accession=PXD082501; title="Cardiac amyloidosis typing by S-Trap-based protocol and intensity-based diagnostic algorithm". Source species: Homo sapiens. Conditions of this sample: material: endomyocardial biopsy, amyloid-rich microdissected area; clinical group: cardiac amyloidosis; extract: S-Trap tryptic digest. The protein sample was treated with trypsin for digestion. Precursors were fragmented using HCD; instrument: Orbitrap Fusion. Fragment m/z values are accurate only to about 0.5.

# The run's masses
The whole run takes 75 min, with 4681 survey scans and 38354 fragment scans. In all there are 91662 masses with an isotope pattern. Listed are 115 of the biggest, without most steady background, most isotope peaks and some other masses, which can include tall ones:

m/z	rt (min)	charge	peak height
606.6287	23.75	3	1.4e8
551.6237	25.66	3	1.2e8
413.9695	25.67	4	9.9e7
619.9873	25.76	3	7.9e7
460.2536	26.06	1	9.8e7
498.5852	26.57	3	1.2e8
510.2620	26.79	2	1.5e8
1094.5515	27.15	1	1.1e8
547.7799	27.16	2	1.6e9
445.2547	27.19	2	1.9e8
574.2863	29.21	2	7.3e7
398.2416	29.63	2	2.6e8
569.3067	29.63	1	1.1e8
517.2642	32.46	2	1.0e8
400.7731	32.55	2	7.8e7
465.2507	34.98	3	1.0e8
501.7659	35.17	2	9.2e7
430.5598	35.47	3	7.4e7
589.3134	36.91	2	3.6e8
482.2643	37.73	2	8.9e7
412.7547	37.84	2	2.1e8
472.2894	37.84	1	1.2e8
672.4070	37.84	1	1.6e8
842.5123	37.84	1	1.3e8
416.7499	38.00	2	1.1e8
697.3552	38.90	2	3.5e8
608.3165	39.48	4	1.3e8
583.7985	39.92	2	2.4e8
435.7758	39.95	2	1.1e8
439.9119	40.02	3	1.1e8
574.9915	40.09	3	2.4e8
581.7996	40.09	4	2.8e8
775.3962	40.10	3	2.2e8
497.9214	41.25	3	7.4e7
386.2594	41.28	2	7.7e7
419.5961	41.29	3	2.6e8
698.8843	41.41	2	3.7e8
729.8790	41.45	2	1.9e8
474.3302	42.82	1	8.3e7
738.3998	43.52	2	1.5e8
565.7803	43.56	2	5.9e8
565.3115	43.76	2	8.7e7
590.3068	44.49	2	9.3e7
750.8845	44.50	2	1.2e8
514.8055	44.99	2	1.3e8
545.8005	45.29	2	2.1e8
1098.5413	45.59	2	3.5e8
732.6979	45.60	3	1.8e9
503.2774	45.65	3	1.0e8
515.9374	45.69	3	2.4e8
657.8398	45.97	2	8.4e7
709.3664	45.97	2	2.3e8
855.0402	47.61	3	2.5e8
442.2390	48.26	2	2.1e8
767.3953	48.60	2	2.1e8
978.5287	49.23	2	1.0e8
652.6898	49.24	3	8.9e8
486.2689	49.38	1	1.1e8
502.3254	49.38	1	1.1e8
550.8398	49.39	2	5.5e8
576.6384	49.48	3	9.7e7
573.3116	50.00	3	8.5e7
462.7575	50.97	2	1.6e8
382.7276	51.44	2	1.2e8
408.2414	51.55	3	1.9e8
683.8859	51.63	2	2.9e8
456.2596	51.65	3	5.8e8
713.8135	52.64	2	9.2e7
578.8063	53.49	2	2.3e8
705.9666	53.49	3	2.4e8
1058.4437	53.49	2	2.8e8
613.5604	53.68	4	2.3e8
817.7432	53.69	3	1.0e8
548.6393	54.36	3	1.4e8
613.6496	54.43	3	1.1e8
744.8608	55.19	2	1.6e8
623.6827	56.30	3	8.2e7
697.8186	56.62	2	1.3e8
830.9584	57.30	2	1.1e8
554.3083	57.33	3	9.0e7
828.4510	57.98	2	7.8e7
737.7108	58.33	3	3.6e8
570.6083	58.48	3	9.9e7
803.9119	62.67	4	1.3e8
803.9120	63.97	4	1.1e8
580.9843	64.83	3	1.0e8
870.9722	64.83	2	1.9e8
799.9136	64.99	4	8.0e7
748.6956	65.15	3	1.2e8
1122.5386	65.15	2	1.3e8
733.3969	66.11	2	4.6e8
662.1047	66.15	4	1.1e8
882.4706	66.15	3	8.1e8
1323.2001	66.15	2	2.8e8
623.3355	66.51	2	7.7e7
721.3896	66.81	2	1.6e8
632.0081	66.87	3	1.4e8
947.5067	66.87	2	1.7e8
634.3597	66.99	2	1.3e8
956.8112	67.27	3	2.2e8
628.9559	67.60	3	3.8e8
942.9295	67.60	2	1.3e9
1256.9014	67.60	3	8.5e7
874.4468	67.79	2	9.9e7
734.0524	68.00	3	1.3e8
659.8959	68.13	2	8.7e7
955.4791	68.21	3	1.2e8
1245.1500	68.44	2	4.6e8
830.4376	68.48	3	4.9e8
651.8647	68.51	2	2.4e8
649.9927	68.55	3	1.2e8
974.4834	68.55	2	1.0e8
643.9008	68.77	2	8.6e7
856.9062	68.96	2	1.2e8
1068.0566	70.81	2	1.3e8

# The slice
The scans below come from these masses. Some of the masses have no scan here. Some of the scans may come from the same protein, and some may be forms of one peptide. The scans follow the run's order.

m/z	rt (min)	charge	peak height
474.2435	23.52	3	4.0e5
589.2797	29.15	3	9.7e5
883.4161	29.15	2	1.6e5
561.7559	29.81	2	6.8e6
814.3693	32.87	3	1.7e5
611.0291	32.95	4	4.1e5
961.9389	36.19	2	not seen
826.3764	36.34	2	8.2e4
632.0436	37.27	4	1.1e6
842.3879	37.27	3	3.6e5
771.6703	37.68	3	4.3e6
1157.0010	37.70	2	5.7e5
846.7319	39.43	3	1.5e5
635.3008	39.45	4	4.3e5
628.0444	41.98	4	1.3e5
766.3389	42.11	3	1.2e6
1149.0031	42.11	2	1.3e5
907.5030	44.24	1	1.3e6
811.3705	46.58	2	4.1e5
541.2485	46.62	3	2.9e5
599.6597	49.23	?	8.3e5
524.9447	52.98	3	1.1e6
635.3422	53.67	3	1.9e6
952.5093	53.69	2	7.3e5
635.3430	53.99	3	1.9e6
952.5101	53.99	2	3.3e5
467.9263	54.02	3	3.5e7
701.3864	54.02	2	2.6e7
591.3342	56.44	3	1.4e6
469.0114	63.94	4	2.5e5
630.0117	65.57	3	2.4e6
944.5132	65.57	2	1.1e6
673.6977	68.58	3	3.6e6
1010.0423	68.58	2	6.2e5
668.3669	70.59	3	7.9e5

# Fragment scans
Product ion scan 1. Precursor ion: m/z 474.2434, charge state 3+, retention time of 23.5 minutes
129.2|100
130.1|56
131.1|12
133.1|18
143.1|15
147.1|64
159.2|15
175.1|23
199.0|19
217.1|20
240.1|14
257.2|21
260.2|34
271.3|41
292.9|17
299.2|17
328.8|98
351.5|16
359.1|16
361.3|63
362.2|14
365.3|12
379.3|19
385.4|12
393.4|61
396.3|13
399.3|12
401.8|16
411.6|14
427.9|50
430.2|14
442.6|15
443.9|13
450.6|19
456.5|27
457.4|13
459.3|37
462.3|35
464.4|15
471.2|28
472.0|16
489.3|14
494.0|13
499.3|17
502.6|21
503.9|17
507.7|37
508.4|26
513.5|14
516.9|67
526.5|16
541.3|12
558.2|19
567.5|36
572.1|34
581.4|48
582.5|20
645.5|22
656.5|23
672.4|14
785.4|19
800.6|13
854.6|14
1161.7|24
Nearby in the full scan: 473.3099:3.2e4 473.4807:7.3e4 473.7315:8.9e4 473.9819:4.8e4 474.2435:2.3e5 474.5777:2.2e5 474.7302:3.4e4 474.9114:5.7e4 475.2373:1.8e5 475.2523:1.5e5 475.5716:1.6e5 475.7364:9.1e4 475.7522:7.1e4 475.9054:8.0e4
Possible peptides:
1) RK[Methyl]LEDEC[Carbamidomethyl]SELK - likely, 75%
2) R[Methyl]KLEDEC[Carbamidomethyl]SELK - long shot, 5%
3) RKLE[Methyl]DEC[Carbamidomethyl]SELK - long shot, 5%
Protein: Myosin-7 (MYH7, P12883) (or a close relative)
Assignments, assuming the first:
129.2 → a1+ or y1-H2O+
328.8 → b5++
516.9 → b8++
147.1 → y1+
393.4 → b6++
581.4 → b9++
271.3 → a2+ or b4++
260.2 → y2+
1161.7 → b9+
656.5 → b5+
785.4 → b6+
299.2 → b2+
464.4 → b7-H2O++
541.3 → b4+

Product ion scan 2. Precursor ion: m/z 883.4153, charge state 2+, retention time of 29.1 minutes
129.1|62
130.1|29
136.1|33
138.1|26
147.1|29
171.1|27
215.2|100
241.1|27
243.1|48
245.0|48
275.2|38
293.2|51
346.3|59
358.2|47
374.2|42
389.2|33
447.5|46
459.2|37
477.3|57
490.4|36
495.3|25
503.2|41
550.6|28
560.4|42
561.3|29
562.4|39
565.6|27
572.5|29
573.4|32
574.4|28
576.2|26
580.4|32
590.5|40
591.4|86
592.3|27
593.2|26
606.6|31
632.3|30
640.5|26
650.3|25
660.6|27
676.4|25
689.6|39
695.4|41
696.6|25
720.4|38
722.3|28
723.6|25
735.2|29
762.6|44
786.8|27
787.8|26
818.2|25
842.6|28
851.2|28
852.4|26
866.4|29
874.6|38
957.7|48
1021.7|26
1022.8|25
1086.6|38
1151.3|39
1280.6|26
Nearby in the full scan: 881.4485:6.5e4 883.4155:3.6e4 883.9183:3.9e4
Possible peptides:
1) LEDEEEM[Oxidation]NAELTAKK - near certain, 99%
Protein: Myosin-7 (MYH7, P12883) (or a close relative)
Assignments:
215.2 → a2+
129.1 → y1-H2O+
346.3 → y3+
243.1 → b2+
358.2 → b3+
447.5 → y4+
762.6 → y13++
560.4 → y5+
689.6 → y6+
275.2 → y2+
147.1 → y1+
1021.7 → y9+
640.5 → y11++
576.2 → y10++

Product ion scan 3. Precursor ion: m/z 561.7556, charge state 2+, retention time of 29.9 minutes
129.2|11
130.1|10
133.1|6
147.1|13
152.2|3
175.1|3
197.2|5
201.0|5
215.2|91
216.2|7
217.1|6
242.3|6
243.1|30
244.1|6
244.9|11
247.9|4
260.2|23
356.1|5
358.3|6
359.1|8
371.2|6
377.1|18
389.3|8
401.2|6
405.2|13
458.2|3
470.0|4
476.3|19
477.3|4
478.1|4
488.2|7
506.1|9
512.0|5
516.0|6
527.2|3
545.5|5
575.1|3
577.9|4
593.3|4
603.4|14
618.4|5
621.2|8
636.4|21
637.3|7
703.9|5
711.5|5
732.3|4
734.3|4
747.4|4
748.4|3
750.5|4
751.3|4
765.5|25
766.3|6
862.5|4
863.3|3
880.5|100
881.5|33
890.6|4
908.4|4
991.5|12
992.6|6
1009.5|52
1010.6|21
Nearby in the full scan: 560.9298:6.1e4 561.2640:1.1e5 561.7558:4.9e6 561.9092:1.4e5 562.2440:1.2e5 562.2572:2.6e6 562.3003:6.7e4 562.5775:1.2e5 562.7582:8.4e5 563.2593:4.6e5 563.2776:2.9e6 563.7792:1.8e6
Possible peptides:
1) LEDEC[Carbamidomethyl]SELK - near certain, 99%
Protein: Myosin-7 (MYH7, P12883) (or a close relative)
Assignments:
880.5 → y7+
215.2 → a2+
1009.5 → y8+
881.5 → y7+ isotope
243.1 → b2+
765.5 → y6+
260.2 → y2+
636.4 → y5+
1010.6 → y8+ isotope
476.3 → y4+
147.1 → y1+
991.5 → y8-H2O+
129.2 → y1-H2O+
389.3 → y3+
637.3 → y5+ isotope
371.2 → y3-H2O+
992.6 → y8-H2O+ isotope
358.3 → b3+
766.3 → y6+ isotope
747.4 → y6-H2O+
477.3 → y4+ isotope
734.3 → b6+
863.3 → b7+

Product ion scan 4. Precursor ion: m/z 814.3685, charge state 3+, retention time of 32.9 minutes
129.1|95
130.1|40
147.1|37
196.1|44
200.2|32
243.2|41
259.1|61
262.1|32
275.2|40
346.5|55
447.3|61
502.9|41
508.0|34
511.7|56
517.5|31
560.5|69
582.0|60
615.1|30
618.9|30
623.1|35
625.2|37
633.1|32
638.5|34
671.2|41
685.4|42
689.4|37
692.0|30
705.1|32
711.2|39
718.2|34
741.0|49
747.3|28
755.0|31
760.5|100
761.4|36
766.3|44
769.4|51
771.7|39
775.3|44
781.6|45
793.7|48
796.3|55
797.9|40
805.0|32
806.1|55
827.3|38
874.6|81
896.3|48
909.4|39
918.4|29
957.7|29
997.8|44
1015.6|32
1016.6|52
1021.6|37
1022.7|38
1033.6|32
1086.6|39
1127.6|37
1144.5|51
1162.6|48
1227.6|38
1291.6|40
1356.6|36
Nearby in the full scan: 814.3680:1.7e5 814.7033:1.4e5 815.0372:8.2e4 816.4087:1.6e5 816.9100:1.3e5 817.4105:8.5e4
Compared with scan 2, this peptide measures about 675.27 Da heavier. The peaks in common include that scan's y1+, y2+, y3+, y4+, y5+, y6+ and y9+. Moved by the same mass: scan 2's b2+ to 918.4 (b7+ here), b3+ to 1033.6 (b8+ here).
Possible peptides:
1) EM[Oxidation]NERLEDEEEM[Oxidation]NAELTAKK - near certain, 99%
Protein: Myosin-7 (MYH7, P12883) (or a close relative)
Assignments:
760.5 → y7+
874.6 → y8+
560.5 → y5+
447.3 → y4+
582.0 → b9++
346.5 → y3+
1162.6 → b9+
275.2 → y2+
1291.6 → b10+
711.2 → b11++
827.3 → y14++
689.4 → y6+
147.1 → y1+
1021.6 → y9+
761.4 → y7+ isotope
705.1 → y12++
1033.6 → b8+
517.5 → b8++
918.4 → b7+

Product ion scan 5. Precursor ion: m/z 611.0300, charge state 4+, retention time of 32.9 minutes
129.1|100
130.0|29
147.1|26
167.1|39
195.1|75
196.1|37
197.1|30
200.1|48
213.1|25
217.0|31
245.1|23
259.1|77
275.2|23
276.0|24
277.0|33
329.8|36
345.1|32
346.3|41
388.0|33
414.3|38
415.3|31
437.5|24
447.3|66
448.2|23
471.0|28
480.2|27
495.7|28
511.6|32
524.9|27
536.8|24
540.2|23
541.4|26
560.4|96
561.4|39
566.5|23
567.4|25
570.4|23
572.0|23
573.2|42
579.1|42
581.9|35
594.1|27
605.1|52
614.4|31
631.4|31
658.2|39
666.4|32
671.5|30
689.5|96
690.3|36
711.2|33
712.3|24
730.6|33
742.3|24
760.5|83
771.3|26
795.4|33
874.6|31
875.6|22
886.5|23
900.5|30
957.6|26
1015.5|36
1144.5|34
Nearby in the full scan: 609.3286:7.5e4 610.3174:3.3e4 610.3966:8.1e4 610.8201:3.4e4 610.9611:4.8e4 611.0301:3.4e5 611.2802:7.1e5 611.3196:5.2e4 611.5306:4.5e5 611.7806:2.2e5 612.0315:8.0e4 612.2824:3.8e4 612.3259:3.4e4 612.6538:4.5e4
The same neutral mass as scan 4, in a different charge state and at about the same time. The peaks in common include that scan's y1+, y2+, y3+, y4+, y5+, y6+, y7+ and y8+.
Possible peptides:
1) EM[Oxidation]NERLEDEEEM[Oxidation]NAELTAKK - near certain, 99%
Protein: Myosin-7 (MYH7, P12883) (or a close relative)
Assignments:
129.1 → y1-H2O+
689.5 → y6+
560.4 → y5+
760.5 → y7+
259.1 → b2-H2O+
447.3 → y4+
346.3 → y3+
561.4 → y5+ isotope
690.3 → y6+ isotope
581.9 → b9++
1144.5 → b9-H2O+
277.0 → b2+
711.2 → b11++
874.6 → y8+
671.5 → y6-H2O+
900.5 → b7-H2O+
147.1 → y1+
771.3 → b6-H2O+
448.2 → y4+ isotope
275.2 → y2+

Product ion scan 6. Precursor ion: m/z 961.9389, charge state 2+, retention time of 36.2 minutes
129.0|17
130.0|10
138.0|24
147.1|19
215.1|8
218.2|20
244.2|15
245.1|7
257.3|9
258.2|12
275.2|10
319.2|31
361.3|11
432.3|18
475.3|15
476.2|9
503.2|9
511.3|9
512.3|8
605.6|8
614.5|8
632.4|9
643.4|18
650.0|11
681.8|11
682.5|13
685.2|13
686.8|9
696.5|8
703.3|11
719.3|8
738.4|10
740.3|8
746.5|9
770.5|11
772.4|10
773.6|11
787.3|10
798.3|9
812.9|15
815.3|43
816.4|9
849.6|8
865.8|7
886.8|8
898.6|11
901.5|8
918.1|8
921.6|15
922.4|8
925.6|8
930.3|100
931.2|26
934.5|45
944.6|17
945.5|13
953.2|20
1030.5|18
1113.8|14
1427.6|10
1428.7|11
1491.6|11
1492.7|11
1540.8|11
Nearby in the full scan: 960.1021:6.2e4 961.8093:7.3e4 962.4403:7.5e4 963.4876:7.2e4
Possible peptides:
1) ERLEDEEEM[Oxidation]NAELTAK - near certain, 99%
Protein: Myosin-7 (MYH7, P12883) (or a close relative)
Assignments:
319.2 → y3+
218.2 → y2+
953.2 → precursor-H2O++
147.1 → y1+
1030.5 → b8+
432.3 → y4+
643.4 → b5+
258.2 → a2+
681.8 → b11++
1491.6 → b12+
1492.7 → b12+ isotope
772.4 → b6+
511.3 → b4-NH3+
632.4 → y6+
746.5 → y7+
901.5 → b7+

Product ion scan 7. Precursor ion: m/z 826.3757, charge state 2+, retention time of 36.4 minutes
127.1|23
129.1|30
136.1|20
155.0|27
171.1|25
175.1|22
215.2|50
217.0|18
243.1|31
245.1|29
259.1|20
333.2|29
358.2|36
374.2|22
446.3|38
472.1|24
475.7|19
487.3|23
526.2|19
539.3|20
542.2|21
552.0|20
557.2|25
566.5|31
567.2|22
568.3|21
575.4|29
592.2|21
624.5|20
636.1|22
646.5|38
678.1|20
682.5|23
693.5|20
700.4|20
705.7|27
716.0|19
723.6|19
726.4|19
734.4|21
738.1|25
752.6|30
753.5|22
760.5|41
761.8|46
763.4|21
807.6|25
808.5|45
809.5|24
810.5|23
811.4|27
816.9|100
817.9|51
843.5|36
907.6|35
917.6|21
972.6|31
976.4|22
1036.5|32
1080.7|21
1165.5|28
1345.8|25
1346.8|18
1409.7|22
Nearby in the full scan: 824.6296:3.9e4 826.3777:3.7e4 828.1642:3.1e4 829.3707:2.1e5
Possible peptides: no peptide assigned

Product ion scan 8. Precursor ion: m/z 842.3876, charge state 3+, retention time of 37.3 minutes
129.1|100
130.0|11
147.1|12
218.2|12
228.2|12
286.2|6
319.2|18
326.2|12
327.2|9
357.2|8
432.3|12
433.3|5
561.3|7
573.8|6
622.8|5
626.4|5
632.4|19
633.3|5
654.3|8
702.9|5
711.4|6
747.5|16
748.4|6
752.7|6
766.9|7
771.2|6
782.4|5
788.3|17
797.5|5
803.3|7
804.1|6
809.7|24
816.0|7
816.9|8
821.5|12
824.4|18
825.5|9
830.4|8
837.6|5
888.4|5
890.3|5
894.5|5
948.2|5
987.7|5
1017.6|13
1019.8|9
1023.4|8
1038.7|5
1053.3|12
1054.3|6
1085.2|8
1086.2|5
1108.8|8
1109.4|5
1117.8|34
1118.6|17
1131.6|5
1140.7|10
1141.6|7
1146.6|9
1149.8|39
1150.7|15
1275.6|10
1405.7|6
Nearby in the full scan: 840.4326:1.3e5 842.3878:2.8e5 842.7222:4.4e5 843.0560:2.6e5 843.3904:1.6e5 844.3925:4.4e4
Against scan 6, the neutral mass is about 602.28 Da heavier. Shared peaks include scan 6's y1+, y2+, y3+, y4+ and y6+.
Possible peptides:
1) VKEMNERLEDEEEM[Oxidation]N[Deamidated]AELTAK - very likely, 95%
Protein: Myosin-7 (MYH7, P12883) (or a close relative)
Assignments:
129.1 → y1-H2O+
1149.8 → y19++
809.7 → y20+++
632.4 → y6+
319.2 → y3+
747.5 → y7+
432.3 → y4+
218.2 → y2+
147.1 → y1+
228.2 → b2+
1140.7 → y19-H2O++
1019.8 → y17++
1085.2 → y18++
357.2 → b3+
1023.4 → y9+
561.3 → y5+
748.4 → y7+ isotope
894.5 → y8+
622.8 → b10++
633.3 → y6+ isotope

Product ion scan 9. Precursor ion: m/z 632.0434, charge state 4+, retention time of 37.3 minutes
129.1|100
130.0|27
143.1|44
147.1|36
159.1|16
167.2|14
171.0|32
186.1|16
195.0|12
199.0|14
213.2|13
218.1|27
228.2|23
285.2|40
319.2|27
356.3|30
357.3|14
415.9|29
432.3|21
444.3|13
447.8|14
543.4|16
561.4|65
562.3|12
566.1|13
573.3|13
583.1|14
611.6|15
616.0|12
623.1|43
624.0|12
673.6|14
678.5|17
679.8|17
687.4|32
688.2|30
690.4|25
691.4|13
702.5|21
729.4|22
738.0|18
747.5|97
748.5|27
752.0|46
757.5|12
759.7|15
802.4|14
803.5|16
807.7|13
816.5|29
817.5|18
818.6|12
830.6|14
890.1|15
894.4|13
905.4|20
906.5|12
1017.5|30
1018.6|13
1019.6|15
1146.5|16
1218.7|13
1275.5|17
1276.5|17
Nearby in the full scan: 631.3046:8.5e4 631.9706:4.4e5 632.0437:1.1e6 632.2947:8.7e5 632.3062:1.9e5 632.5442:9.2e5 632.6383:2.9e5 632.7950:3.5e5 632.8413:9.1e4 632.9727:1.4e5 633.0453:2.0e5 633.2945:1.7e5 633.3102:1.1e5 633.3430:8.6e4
Same neutral mass as scan 8, at another charge and at about the same time. The peaks in common include that scan's y1+, y2+, y3+, y4+, y5+, y7+, y8+ and y17++.
Possible peptides:
1) VKEMNERLEDEEEM[Oxidation]N[Deamidated]AELTAK - very likely, 95%
Protein: Myosin-7 (MYH7, P12883) (or a close relative)
Assignments:
129.1 → y1-H2O+
747.5 → y7+
561.4 → y5+
752.0 → b12++
623.1 → b10++
147.1 → y1+
687.4 → b11++
415.9 → b10+++
816.5 → b13++
319.2 → y3+
748.5 → y7+ isotope
218.1 → y2+
228.2 → b2+
729.4 → y7-H2O+
432.3 → y4+
678.5 → b11-H2O++
1019.6 → y17++
890.1 → b14++
447.8 → y8++
894.4 → y8+
444.3 → b7++
562.3 → y5+ isotope

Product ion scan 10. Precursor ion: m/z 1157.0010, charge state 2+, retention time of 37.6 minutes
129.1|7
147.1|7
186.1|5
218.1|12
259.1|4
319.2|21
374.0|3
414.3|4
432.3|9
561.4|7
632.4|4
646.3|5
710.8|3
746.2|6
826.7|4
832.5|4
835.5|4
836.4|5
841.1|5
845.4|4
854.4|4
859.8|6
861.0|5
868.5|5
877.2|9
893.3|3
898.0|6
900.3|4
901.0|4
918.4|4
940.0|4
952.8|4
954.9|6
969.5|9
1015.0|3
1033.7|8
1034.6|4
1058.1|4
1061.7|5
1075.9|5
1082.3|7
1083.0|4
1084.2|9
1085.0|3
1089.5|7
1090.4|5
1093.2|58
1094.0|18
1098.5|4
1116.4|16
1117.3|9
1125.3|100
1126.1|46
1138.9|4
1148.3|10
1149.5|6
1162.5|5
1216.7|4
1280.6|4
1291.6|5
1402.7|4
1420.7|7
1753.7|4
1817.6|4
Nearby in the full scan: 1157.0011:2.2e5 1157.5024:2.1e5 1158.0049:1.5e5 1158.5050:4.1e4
Against scan 4, this peptide measures about 128.10 Da lighter. The peaks in common include that scan's b7+, b8+, b9+, b10+ and y1+. Shifted by that mass: that scan's y3+ to 218.1 (y2+ here), y4+ to 319.2 (y3+ here), y5+ to 432.3 (y4+ here), y6+ to 561.4 (y5+ here), y7+ to 632.4 (y6+ here).
Possible peptides:
1) EM[Oxidation]NERLEDEEEM[Oxidation]NAELTAK - near certain, 99%
Protein: Myosin-7 (MYH7, P12883) (or a close relative)
Assignments:
319.2 → y3+
218.1 → y2+
877.2 → b14++
432.3 → y4+
1033.7 → b8+
147.1 → y1+
561.4 → y5+
129.1 → y1-H2O+
1420.7 → b11+
1291.6 → b10+
1162.5 → b9+
918.4 → b7+
900.3 → b7-H2O+
632.4 → y6+
1402.7 → b11-H2O+
1034.6 → b8+ isotope
1280.6 → y11+
259.1 → b2-H2O+
414.3 → y4-H2O+
374.0 → b3-NH3+
893.3 → y8+

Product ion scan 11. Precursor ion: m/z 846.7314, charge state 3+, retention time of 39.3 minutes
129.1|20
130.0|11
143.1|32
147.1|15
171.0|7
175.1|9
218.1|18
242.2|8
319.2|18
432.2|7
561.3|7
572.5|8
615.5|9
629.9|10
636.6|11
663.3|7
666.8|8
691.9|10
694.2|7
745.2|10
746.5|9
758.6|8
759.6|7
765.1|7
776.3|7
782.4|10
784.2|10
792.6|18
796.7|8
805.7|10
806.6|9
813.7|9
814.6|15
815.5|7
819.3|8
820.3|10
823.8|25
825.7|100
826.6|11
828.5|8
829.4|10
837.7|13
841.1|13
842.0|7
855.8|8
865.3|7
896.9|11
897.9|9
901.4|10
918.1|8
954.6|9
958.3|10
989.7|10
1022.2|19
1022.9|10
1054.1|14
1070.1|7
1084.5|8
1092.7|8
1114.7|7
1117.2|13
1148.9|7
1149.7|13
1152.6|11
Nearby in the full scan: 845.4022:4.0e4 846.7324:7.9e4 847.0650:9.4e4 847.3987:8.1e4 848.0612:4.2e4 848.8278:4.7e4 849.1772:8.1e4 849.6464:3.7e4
Compared with scan 9, this peptide measures about 13.03 Da heavier. Shared peaks include that scan's y1+, y2+, y3+, y4+ and y5+. Moved by the same mass, divided by the ion's charge: scan 9's b10++ to 629.9, b11++ to 694.2, b14++ to 896.9.
Possible peptides:
1) VK[Methyl]EMNERLEDEEEM[Oxidation]NAELTAK - very likely, 85%
2) other - long shot, 15%
Protein: Myosin-7 (MYH7, P12883) (or a close relative)
Assignments:
823.8 → b13++
129.1 → y1-H2O+
218.1 → y2+
319.2 → y3+
147.1 → y1+
1054.1 → b17++
896.9 → b14++
989.7 → b16++
629.9 → b10++
745.2 → b6+
901.4 → b7+
746.5 → y7+
1084.5 → y18++
819.3 → y14++
242.2 → b2+
572.5 → b9++
1148.9 → y19++
694.2 → b11++
432.2 → y4+
561.3 → y5+

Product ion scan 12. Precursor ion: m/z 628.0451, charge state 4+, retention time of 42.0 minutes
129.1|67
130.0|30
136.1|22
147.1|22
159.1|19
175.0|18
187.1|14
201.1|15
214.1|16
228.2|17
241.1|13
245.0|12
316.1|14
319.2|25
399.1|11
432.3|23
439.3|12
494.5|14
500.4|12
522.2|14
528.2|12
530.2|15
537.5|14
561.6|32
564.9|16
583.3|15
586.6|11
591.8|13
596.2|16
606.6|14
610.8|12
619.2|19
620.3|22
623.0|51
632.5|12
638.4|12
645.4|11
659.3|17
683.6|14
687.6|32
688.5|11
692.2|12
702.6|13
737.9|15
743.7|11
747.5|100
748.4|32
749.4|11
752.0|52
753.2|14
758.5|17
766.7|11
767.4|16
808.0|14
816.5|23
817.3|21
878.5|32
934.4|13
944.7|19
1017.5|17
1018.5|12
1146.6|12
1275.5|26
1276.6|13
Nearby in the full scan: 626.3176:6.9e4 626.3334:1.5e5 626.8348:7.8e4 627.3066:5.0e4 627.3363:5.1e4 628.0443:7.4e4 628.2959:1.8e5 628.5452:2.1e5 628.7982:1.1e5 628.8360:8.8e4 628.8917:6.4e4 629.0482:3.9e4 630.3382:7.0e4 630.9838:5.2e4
Compared with scan 8, the neutral mass is about 15.99 Da lighter. Recurring here: scan 8's b2+, b10++, y1+, y3+, y4+, y5+, y6+ and y7+. Moved by the same mass: that scan's y8+ to 878.5.
Possible peptides:
1) VKEMNERLEDEEEMN[Deamidated]AELTAK - near certain, 98%
Protein: Myosin-7 (MYH7, P12883) (or a close relative)
Assignments:
747.5 → y7+
129.1 → y1-H2O+
752.0 → b12++
623.0 → b10++
748.4 → y7+ isotope
878.5 → y8+
561.6 → y5+
687.6 → b11++
319.2 → y3+
432.3 → y4+
816.5 → b13++
147.1 → y1+
228.2 → b2+
201.1 → y2-NH3+
632.5 → y6+
1146.6 → b19++

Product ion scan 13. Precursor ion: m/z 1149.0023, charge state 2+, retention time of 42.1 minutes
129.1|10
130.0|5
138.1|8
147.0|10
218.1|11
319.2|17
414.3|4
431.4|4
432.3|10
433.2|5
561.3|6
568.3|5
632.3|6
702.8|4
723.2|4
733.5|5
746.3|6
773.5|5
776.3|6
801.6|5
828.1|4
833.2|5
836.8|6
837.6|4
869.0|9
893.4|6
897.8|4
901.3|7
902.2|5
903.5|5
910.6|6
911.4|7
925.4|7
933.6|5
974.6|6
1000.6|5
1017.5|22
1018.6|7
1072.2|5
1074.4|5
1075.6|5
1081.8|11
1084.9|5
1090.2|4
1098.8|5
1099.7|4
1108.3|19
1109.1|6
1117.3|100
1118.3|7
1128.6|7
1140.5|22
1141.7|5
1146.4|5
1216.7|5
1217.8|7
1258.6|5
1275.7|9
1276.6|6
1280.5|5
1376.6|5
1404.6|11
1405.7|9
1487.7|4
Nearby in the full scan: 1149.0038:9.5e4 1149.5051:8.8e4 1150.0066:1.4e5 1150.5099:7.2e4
Against scan 10, the neutral mass is about 16.00 Da lighter. Shared peaks include scan 10's y1+, y2+, y3+, y4+, y5+, y8+ and y11+. Moved by the same mass, divided by the ion's charge: scan 10's b8+ to 1017.5, b9+ to 1146.4, b10+ to 1275.7, b11+ to 1404.6, b14++ to 869.0.
Possible peptides:
1) EMNERLEDEEEM[Oxidation]NAELTAK - near certain, 99%
Protein: Myosin-7 (MYH7, P12883) (or a close relative)
Assignments:
1017.5 → b8+
319.2 → y3+
218.1 → y2+
1404.6 → b11+
432.3 → y4+
147.0 → y1+
129.1 → y1-H2O+
1405.7 → b11+ isotope
1275.7 → b10+
869.0 → b14++
1128.6 → b9-H2O+
1018.6 → b8+ isotope
1276.6 → b10+ isotope
746.3 → y7+
893.4 → y8+
561.3 → y5+
1376.6 → a11+
1280.5 → y11+
1146.4 → b9+
1258.6 → b10-NH3+
773.5 → b6+
414.3 → y4-H2O+

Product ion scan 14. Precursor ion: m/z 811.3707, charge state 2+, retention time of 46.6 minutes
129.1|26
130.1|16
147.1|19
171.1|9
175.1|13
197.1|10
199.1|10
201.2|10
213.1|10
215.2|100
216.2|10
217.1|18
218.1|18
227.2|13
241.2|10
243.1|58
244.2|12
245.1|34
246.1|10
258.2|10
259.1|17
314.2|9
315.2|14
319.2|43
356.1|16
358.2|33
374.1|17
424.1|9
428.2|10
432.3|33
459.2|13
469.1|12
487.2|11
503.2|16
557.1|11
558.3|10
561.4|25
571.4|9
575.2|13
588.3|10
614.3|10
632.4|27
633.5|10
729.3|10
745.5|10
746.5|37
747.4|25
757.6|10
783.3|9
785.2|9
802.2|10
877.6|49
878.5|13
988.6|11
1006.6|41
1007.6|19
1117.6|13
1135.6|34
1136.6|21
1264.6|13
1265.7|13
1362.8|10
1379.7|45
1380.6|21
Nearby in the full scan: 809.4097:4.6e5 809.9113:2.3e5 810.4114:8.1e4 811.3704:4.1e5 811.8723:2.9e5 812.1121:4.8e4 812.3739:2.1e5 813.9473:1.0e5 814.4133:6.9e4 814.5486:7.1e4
Against scan 2, the neutral mass is about 144.09 Da lighter. Shared peaks include scan 2's b2+, b3+ and y1+. Shifted by that mass: that scan's y9+ to 877.6 (y8+ here).
Possible peptides:
1) LEDEEEMNAELTAK - near certain, 99%
Protein: Myosin-7 (MYH7, P12883) (or a close relative)
Assignments:
215.2 → a2+
243.1 → b2+
877.6 → y8+
1379.7 → y12+
319.2 → y3+
1006.6 → y9+
746.5 → y7+
1135.6 → y10+
358.2 → b3+
432.3 → y4+
632.4 → y6+
129.1 → y1-H2O+
561.4 → y5+
1380.6 → y12+ isotope
1136.6 → y10+ isotope
147.1 → y1+
1007.6 → y9+ isotope
878.5 → y8+ isotope
1117.6 → y10-H2O+
459.2 → a4+
1264.6 → y11+
487.2 → b4+
633.5 → y6+ isotope
745.5 → b6+
201.2 → y2-NH3+
588.3 → a5+

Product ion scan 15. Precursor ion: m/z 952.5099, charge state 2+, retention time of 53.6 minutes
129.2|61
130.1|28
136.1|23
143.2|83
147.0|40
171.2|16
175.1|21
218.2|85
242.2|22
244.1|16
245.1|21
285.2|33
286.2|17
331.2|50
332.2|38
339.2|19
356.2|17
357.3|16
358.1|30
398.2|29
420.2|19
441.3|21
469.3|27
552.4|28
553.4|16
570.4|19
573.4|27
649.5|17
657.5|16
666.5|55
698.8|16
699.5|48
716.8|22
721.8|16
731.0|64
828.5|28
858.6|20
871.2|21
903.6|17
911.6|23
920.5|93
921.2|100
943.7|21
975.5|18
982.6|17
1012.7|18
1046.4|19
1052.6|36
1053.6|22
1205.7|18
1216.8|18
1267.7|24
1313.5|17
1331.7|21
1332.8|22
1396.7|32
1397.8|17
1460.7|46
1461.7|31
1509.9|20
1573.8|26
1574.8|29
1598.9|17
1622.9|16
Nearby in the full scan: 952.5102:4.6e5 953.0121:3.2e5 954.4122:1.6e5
Possible peptides:
1) VK[Methyl]NLTEEM[Oxidation]AGLDEIIAK - very likely, 85%
2) other - long shot, 15%
Protein: Myosin-7 (MYH7, P12883) (or a close relative)
Assignments:
218.2 → y2+
731.0 → b13++
129.2 → y1-H2O+
666.5 → b12++
331.2 → y3+
699.5 → b6+
1460.7 → b13+
147.0 → y1+
1461.7 → b13+ isotope
1574.8 → b14+ isotope
552.4 → b5-H2O+
828.5 → b7+
573.4 → y5+
469.3 → b4+
1573.8 → b14+
911.6 → y9-H2O+
1332.8 → b12+ isotope
242.2 → b2+
1331.7 → b12+
441.3 → a4+
943.7 → precursor-H2O++
858.6 → y8+
339.2 → b3-NH3+
570.4 → b5+
975.5 → b8+
1205.7 → y11+
1216.8 → b11+
356.2 → b3+

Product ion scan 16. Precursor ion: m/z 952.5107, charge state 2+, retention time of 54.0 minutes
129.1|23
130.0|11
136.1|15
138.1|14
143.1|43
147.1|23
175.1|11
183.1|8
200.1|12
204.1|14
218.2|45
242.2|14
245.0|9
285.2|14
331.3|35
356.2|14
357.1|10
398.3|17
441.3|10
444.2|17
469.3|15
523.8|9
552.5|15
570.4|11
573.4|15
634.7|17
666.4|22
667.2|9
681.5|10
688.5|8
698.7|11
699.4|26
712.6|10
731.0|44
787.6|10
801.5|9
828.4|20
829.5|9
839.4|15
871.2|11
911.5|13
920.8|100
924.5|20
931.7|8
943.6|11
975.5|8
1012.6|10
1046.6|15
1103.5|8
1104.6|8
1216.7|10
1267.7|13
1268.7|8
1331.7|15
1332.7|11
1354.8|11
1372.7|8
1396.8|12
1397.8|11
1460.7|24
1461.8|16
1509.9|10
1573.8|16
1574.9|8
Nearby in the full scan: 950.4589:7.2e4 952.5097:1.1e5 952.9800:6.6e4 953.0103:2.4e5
The same precursor as scan 15 and at about the same time. Recurring here: that scan's b12++, b13+, b13++, b14+, y1+, y2+, y3+ and y5+.
Possible peptides:
1) VK[Methyl]NLTEEM[Oxidation]AGLDEIIAK - very likely, 90%
Protein: Myosin-7 (MYH7, P12883) (or a close relative)
Assignments:
218.2 → y2+
731.0 → b13++
331.3 → y3+
699.4 → b6+
1460.7 → b13+
129.1 → y1-H2O+
147.1 → y1+
666.4 → b12++
828.4 → b7+
444.2 → y4+
1461.8 → b13+ isotope
1573.8 → b14+
573.4 → y5+
469.3 → b4+
1331.7 → b12+
1046.6 → b9+
242.2 → b2+
356.2 → b3+
200.1 → y2-H2O+
570.4 → b5+
943.6 → precursor-H2O++
1332.7 → b12+ isotope
787.6 → b14++
441.3 → a4+
681.5 → b6-H2O+
1216.7 → b11+
801.5 → y7+
829.5 → b7+ isotope
523.8 → b9++
1103.5 → b10+
1574.9 → b14+ isotope
688.5 → y6+
975.5 → b8+

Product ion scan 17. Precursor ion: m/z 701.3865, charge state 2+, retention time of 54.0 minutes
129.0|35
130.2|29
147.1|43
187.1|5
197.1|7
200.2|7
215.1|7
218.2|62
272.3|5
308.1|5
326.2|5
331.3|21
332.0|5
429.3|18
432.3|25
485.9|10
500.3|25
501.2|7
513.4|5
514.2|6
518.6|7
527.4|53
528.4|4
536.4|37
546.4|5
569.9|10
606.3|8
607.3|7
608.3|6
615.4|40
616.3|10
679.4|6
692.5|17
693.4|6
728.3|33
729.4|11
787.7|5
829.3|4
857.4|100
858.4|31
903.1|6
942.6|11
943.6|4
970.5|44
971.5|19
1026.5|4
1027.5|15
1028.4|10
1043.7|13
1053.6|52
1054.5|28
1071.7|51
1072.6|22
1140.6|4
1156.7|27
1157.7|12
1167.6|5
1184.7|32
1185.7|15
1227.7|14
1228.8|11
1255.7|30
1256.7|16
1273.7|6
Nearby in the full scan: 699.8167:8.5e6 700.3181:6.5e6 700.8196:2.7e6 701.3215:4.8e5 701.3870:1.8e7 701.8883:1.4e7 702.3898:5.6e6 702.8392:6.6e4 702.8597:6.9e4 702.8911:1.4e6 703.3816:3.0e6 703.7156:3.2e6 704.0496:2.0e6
Possible peptides:
1) RDIDDLELTLAK - near certain, 99%
Protein: Myosin-7 (MYH7, P12883)
Assignments:
857.4 → b7+
218.2 → y2+
527.4 → y5-H2O+ or b9-H2O++
1053.6 → b9-H2O+
1071.7 → b9+
970.5 → b8+
147.1 → y1+
615.4 → b5+
536.4 → b9++
129.0 → a1+ or y1-H2O+
728.3 → b6+
1184.7 → b10+
858.4 → b7+ isotope
1255.7 → b11+
1156.7 → a10+
432.3 → y4+
500.3 → b4+
1072.6 → b9+ isotope
331.3 → y3+
971.5 → b8+ isotope
429.3 → b7++
692.5 → precursor-H2O++
1256.7 → b11+ isotope
1185.7 → b10+ isotope
1227.7 → y11-H2O+ or a11+
729.4 → b6+ isotope
485.9 → b8++
616.3 → b5+ isotope
501.2 → b4+ isotope
200.2 → y2-H2O+
272.3 → b2+
1167.6 → b10-NH3+
829.3 → a7+

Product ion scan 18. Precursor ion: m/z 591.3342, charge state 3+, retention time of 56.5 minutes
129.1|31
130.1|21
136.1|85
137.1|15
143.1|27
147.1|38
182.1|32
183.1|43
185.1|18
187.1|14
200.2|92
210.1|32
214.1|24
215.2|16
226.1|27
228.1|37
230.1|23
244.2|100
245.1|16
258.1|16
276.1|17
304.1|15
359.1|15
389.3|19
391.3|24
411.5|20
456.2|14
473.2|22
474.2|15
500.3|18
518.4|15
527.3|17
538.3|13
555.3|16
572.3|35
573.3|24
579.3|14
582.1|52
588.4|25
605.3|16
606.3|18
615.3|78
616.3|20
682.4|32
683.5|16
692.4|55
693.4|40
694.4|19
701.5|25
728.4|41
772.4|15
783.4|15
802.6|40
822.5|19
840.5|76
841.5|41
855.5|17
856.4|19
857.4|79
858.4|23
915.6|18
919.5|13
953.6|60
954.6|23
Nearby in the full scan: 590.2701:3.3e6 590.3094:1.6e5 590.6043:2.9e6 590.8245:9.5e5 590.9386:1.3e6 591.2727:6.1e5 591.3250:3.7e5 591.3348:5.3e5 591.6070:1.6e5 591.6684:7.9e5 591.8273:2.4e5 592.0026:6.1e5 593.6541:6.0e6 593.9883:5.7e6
Compared with scan 17, this peptide measures about 370.22 Da heavier. Recurring here: that scan's b4+, b5+, b6+, b7+ and y1+. Moved by the same mass: that scan's y2+ to 588.4 (y5+ here), y3+ to 701.5 (y6+ here), y4+ to 802.6 (y7+ here).
Possible peptides:
1) RDIDDLELTLAK[Methyl]VEK - likely, 80%
2) RDIDDLELTLAKVE[Methyl]K - long shot, 5%
3) other - long shot, 15%
Protein: Myosin-7 (MYH7, P12883)
Assignments, assuming the first:
244.2 → a2+
857.4 → b7+
615.3 → b5+
728.4 → b6+
802.6 → y7+
147.1 → y1+
129.1 → a1+ or y1-H2O+
701.5 → y6+
588.4 → y5+
858.4 → b7+ isotope
616.3 → b5+ isotope
500.3 → b4+
915.6 → y8+
276.1 → y2+
527.3 → b9-H2O++
258.1 → y2-H2O+
579.3 → y10++

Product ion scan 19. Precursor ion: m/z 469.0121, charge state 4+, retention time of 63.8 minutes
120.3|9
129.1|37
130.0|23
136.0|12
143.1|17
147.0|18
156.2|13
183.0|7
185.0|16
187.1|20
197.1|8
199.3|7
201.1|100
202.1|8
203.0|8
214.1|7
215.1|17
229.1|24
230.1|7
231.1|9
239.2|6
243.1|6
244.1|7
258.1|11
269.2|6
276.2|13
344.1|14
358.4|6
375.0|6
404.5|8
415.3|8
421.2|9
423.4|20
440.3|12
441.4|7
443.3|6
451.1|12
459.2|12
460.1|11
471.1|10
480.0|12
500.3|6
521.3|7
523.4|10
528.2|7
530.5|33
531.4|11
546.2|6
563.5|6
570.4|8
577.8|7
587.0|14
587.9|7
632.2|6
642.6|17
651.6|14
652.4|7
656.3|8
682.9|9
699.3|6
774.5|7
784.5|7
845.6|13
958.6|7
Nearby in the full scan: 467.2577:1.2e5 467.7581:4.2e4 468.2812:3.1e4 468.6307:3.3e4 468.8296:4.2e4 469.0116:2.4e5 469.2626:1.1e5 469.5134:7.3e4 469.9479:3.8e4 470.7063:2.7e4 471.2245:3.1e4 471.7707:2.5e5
Possible peptides:
1) DIDDLELTLAK[Methyl]VEKEK - very likely, 85%
2) other - long shot, 15%
Protein: Myosin-7 (MYH7, P12883) (or a close relative)
Assignments:
201.1 → a2+
129.1 → y1-H2O+
530.5 → y9++
229.1 → b2+
423.4 → y7++
147.0 → y1+
651.6 → y11++
587.0 → y10++ or y15+++
344.1 → b3+
276.2 → y2+
845.6 → y7+
459.2 → b4+
480.0 → y8++
958.6 → y8+
774.5 → y6+
521.3 → y9-H2O++
632.2 → y5+

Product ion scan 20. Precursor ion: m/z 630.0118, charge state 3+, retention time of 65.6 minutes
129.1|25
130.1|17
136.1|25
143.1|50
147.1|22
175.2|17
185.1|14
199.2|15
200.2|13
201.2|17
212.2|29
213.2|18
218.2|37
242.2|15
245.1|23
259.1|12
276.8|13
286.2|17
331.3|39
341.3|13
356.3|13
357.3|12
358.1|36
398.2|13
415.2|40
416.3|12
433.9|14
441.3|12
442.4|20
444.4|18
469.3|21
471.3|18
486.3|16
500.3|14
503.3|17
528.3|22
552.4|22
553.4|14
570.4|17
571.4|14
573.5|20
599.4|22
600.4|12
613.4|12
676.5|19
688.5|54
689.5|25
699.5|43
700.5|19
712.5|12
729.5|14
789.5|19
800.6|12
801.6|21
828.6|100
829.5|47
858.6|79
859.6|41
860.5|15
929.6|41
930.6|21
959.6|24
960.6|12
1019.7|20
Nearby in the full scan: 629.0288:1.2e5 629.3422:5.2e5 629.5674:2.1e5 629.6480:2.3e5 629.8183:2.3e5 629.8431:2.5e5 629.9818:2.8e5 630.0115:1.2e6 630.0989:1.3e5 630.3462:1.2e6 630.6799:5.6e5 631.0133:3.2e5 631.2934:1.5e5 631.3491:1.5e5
Relative to scan 15, the neutral mass is about 15.99 Da lighter. The peaks in common include that scan's b5+, b6+, b7+, y1+, y2+, y3+, y5+ and y8+. Shifted by that mass: that scan's b8+ to 959.6.
Possible peptides:
1) VK[Methyl]NLTEEMAGLDEIIAK - very likely, 85%
2) other - long shot, 15%
Protein: Myosin-7 (MYH7, P12883) (or a close relative)
Assignments:
828.6 → b7+
858.6 → y8+
688.5 → y6+
829.5 → b7+ isotope
699.5 → b6+
929.6 → y9+
859.6 → y8+ isotope
415.2 → b7++
331.3 → y3+
218.2 → y2+
689.5 → y6+ isotope
959.6 → b8+
552.4 → b5-H2O+
147.1 → y1+
930.6 → y9+ isotope
801.6 → y7+
469.3 → b4+
573.5 → y5+
700.5 → b6+ isotope
471.3 → b8-H2O++
444.4 → y4+
201.2 → y2-NH3+
570.4 → b5+
242.2 → b2+
356.3 → b3+
960.6 → b8+ isotope
441.3 → a4+

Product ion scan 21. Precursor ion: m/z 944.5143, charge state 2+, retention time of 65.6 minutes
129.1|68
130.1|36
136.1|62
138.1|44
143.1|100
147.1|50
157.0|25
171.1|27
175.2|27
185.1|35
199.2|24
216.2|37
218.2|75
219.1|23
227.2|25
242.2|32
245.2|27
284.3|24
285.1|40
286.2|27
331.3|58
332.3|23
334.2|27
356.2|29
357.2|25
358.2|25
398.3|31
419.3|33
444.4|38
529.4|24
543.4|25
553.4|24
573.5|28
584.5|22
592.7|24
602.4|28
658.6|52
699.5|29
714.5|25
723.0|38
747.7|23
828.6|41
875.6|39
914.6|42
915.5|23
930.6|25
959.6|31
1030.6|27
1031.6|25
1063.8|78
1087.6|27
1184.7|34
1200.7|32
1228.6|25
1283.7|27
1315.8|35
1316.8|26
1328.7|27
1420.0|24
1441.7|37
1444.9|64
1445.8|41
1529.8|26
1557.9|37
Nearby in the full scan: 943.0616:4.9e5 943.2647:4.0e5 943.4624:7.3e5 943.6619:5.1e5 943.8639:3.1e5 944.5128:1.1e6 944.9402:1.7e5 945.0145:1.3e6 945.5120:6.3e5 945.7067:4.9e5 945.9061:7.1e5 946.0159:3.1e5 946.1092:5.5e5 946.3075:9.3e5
The same neutral mass as scan 20, in a different charge state and at about the same time. Shared peaks include that scan's b6+, b7+, b8+, y1+, y2+, y3+, y4+ and y5+.
Possible peptides:
1) VK[Methyl]NLTEEMAGLDEIIAK - very likely, 85%
2) other - long shot, 15%
Protein: Myosin-7 (MYH7, P12883) (or a close relative)
Assignments:
218.2 → y2+
129.1 → y1-H2O+
1444.9 → b13+
331.3 → y3+
658.6 → b12++
147.1 → y1+
828.6 → b7+
1445.8 → b13+ isotope
444.4 → y4+
723.0 → b13++
1557.9 → b14+
1315.8 → b12+
1200.7 → b11+
242.2 → b2+
959.6 → b8+
699.5 → b6+
356.2 → b3+
573.5 → y5+
1087.6 → b10+
1030.6 → b9+
1529.8 → a14+
1316.8 → b12+ isotope
1420.0 → y13+
553.4 → b5-NH3+

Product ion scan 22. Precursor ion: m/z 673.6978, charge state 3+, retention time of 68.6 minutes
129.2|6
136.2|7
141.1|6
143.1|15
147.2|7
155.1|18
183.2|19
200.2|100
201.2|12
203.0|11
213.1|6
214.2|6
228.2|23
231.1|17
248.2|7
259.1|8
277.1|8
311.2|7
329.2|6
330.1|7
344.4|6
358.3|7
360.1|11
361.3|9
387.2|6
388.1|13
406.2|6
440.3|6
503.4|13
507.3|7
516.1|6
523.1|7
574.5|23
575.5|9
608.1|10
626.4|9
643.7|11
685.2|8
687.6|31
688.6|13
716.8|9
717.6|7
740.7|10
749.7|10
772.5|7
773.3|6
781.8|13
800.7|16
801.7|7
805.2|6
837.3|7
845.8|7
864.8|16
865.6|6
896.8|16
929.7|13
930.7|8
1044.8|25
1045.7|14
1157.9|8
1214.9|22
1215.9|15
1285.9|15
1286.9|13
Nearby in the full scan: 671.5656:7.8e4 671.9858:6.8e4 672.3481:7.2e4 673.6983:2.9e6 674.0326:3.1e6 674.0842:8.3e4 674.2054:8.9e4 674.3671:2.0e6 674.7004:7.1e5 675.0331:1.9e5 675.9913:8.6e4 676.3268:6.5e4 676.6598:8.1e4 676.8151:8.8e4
Possible peptides:
1) NLTEEM[Oxidation]AGLDEIIAK[Methyl]LTK - very likely, 90%
Protein: Myosin-7 (MYH7, P12883) (or a close relative)
Assignments:
200.2 → a2+
687.6 → y6+
1044.8 → y9+
228.2 → b2+
574.5 → y5+
1214.9 → y11+
800.7 → y7+
896.8 → y16++
1285.9 → y12+
1215.9 → y11+ isotope
1045.7 → y9+ isotope
688.6 → y6+ isotope
929.7 → y8+
781.8 → y14++
503.4 → y4+
1286.9 → y12+ isotope
643.7 → y12++
608.1 → y11++
575.5 → y5+ isotope
716.8 → y13++
930.7 → y8+ isotope
1157.9 → y10+
523.1 → y9++
248.2 → y2+
772.5 → y14-H2O++
311.2 → b3-H2O+
801.7 → y7+ isotope
147.2 → y1+
329.2 → b3+
129.2 → y1-H2O+
440.3 → b4-H2O+

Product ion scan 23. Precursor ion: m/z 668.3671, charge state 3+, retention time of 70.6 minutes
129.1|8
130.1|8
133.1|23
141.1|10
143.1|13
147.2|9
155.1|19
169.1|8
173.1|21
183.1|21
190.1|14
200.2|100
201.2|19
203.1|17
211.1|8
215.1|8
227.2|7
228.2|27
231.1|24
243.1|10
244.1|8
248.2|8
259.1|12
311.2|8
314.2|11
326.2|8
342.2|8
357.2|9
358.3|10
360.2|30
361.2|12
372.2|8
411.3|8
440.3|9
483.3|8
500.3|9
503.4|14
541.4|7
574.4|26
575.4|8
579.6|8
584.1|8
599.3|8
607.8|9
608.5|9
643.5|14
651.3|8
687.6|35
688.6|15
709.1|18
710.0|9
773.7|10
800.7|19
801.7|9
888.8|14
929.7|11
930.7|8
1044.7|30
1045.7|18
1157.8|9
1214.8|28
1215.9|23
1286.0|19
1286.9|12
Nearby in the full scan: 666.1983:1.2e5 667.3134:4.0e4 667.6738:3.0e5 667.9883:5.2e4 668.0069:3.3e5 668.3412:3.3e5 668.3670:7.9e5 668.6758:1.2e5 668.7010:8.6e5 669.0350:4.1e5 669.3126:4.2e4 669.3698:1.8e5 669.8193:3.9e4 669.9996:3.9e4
Against scan 22, the neutral mass is about 15.99 Da lighter. The peaks in common include scan 22's y6+, y7+, y8+, y9+, y10+, y11+, y12+ and y12++. Shifted by that mass, divided by the ion's charge: that scan's y13++ to 709.1, y14++ to 773.7, y16++ to 888.8.
Possible peptides:
1) NLTEEMAGLDEIIAK[Methyl]LTK - very likely, 90%
Protein: Myosin-7 (MYH7, P12883) (or a close relative)
Assignments:
200.2 → a2+
687.6 → y6+
1044.7 → y9+
1214.8 → y11+
228.2 → b2+
574.4 → y5+
1215.9 → y11+ isotope
1286.0 → y12+
800.7 → y7+
709.1 → y13++
1045.7 → y9+ isotope
688.6 → y6+ isotope
888.8 → y16++
643.5 → y12++
503.4 → y4+
1286.9 → y12+ isotope
929.7 → y8+
773.7 → y14++
147.2 → y1+
801.7 → y7+ isotope
440.3 → b4-H2O+
1157.8 → y10+
311.2 → b3-H2O+
248.2 → y2+
930.7 → y8+ isotope
211.1 → b2-NH3+
129.1 → y1-H2O+
575.4 → y5+ isotope
579.6 → y10++

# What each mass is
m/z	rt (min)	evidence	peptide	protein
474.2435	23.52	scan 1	RK[Methyl]LEDEC[Carbamidomethyl]SELK (site uncertain)	MYH7 (or a close relative)
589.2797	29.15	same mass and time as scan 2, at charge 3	LEDEEEM[Oxidation]NAELTAKK	MYH7 (or a close relative)
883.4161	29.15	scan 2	LEDEEEM[Oxidation]NAELTAKK	MYH7 (or a close relative)
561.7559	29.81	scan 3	LEDEC[Carbamidomethyl]SELK	MYH7 (or a close relative)
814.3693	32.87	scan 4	EM[Oxidation]NERLEDEEEM[Oxidation]NAELTAKK	MYH7 (or a close relative)
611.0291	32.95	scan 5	EM[Oxidation]NERLEDEEEM[Oxidation]NAELTAKK	MYH7 (or a close relative)
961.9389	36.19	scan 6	ERLEDEEEM[Oxidation]NAELTAK	MYH7 (or a close relative)
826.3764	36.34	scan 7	unknown	-
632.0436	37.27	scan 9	VKEMNERLEDEEEM[Oxidation]N[Deamidated]AELTAK	MYH7 (or a close relative)
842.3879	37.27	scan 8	VKEMNERLEDEEEM[Oxidation]N[Deamidated]AELTAK	MYH7 (or a close relative)
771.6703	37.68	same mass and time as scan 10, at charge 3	EM[Oxidation]NERLEDEEEM[Oxidation]NAELTAK	MYH7 (or a close relative)
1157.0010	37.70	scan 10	EM[Oxidation]NERLEDEEEM[Oxidation]NAELTAK	MYH7 (or a close relative)
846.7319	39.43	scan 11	VK[Methyl]EMNERLEDEEEM[Oxidation]NAELTAK	MYH7 (or a close relative)
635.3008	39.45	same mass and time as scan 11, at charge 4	VK[Methyl]EMNERLEDEEEM[Oxidation]NAELTAK	MYH7 (or a close relative)
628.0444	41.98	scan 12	VKEMNERLEDEEEMN[Deamidated]AELTAK	MYH7 (or a close relative)
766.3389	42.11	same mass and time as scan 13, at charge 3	EMNERLEDEEEM[Oxidation]NAELTAK	MYH7 (or a close relative)
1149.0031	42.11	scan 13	EMNERLEDEEEM[Oxidation]NAELTAK	MYH7 (or a close relative)
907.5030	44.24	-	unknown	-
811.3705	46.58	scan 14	LEDEEEMNAELTAK	MYH7 (or a close relative)
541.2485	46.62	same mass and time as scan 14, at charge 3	LEDEEEMNAELTAK	MYH7 (or a close relative)
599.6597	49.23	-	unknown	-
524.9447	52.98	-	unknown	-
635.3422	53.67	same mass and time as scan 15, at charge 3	VK[Methyl]NLTEEM[Oxidation]AGLDEIIAK	MYH7 (or a close relative)
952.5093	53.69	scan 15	VK[Methyl]NLTEEM[Oxidation]AGLDEIIAK	MYH7 (or a close relative)
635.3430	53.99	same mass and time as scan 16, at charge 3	VK[Methyl]NLTEEM[Oxidation]AGLDEIIAK	MYH7 (or a close relative)
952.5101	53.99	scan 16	VK[Methyl]NLTEEM[Oxidation]AGLDEIIAK	MYH7 (or a close relative)
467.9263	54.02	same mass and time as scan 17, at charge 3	RDIDDLELTLAK	MYH7
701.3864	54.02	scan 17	RDIDDLELTLAK	MYH7
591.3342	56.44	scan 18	RDIDDLELTLAK[Methyl]VEK (site uncertain)	MYH7
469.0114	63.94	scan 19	DIDDLELTLAK[Methyl]VEKEK	MYH7 (or a close relative)
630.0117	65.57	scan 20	VK[Methyl]NLTEEMAGLDEIIAK	MYH7 (or a close relative)
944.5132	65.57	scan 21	VK[Methyl]NLTEEMAGLDEIIAK	MYH7 (or a close relative)
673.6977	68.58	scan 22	NLTEEM[Oxidation]AGLDEIIAK[Methyl]LTK	MYH7 (or a close relative)
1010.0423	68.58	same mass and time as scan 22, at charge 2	NLTEEM[Oxidation]AGLDEIIAK[Methyl]LTK	MYH7 (or a close relative)
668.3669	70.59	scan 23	NLTEEMAGLDEIIAK[Methyl]LTK	MYH7 (or a close relative)

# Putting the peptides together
- Scans 1, 2, 3, 4, 5, 6, 8, 9, 10, 11, 12, 13, 14, 15, 16, 17, 18, 19, 20, 21, 22 and 23: 13 peptides of Myosin-7 (MYH7, P12883). These scans cover residues 919-968 and 975-994 of its 1935 residues. 11 of the peptides could also come from a close relative.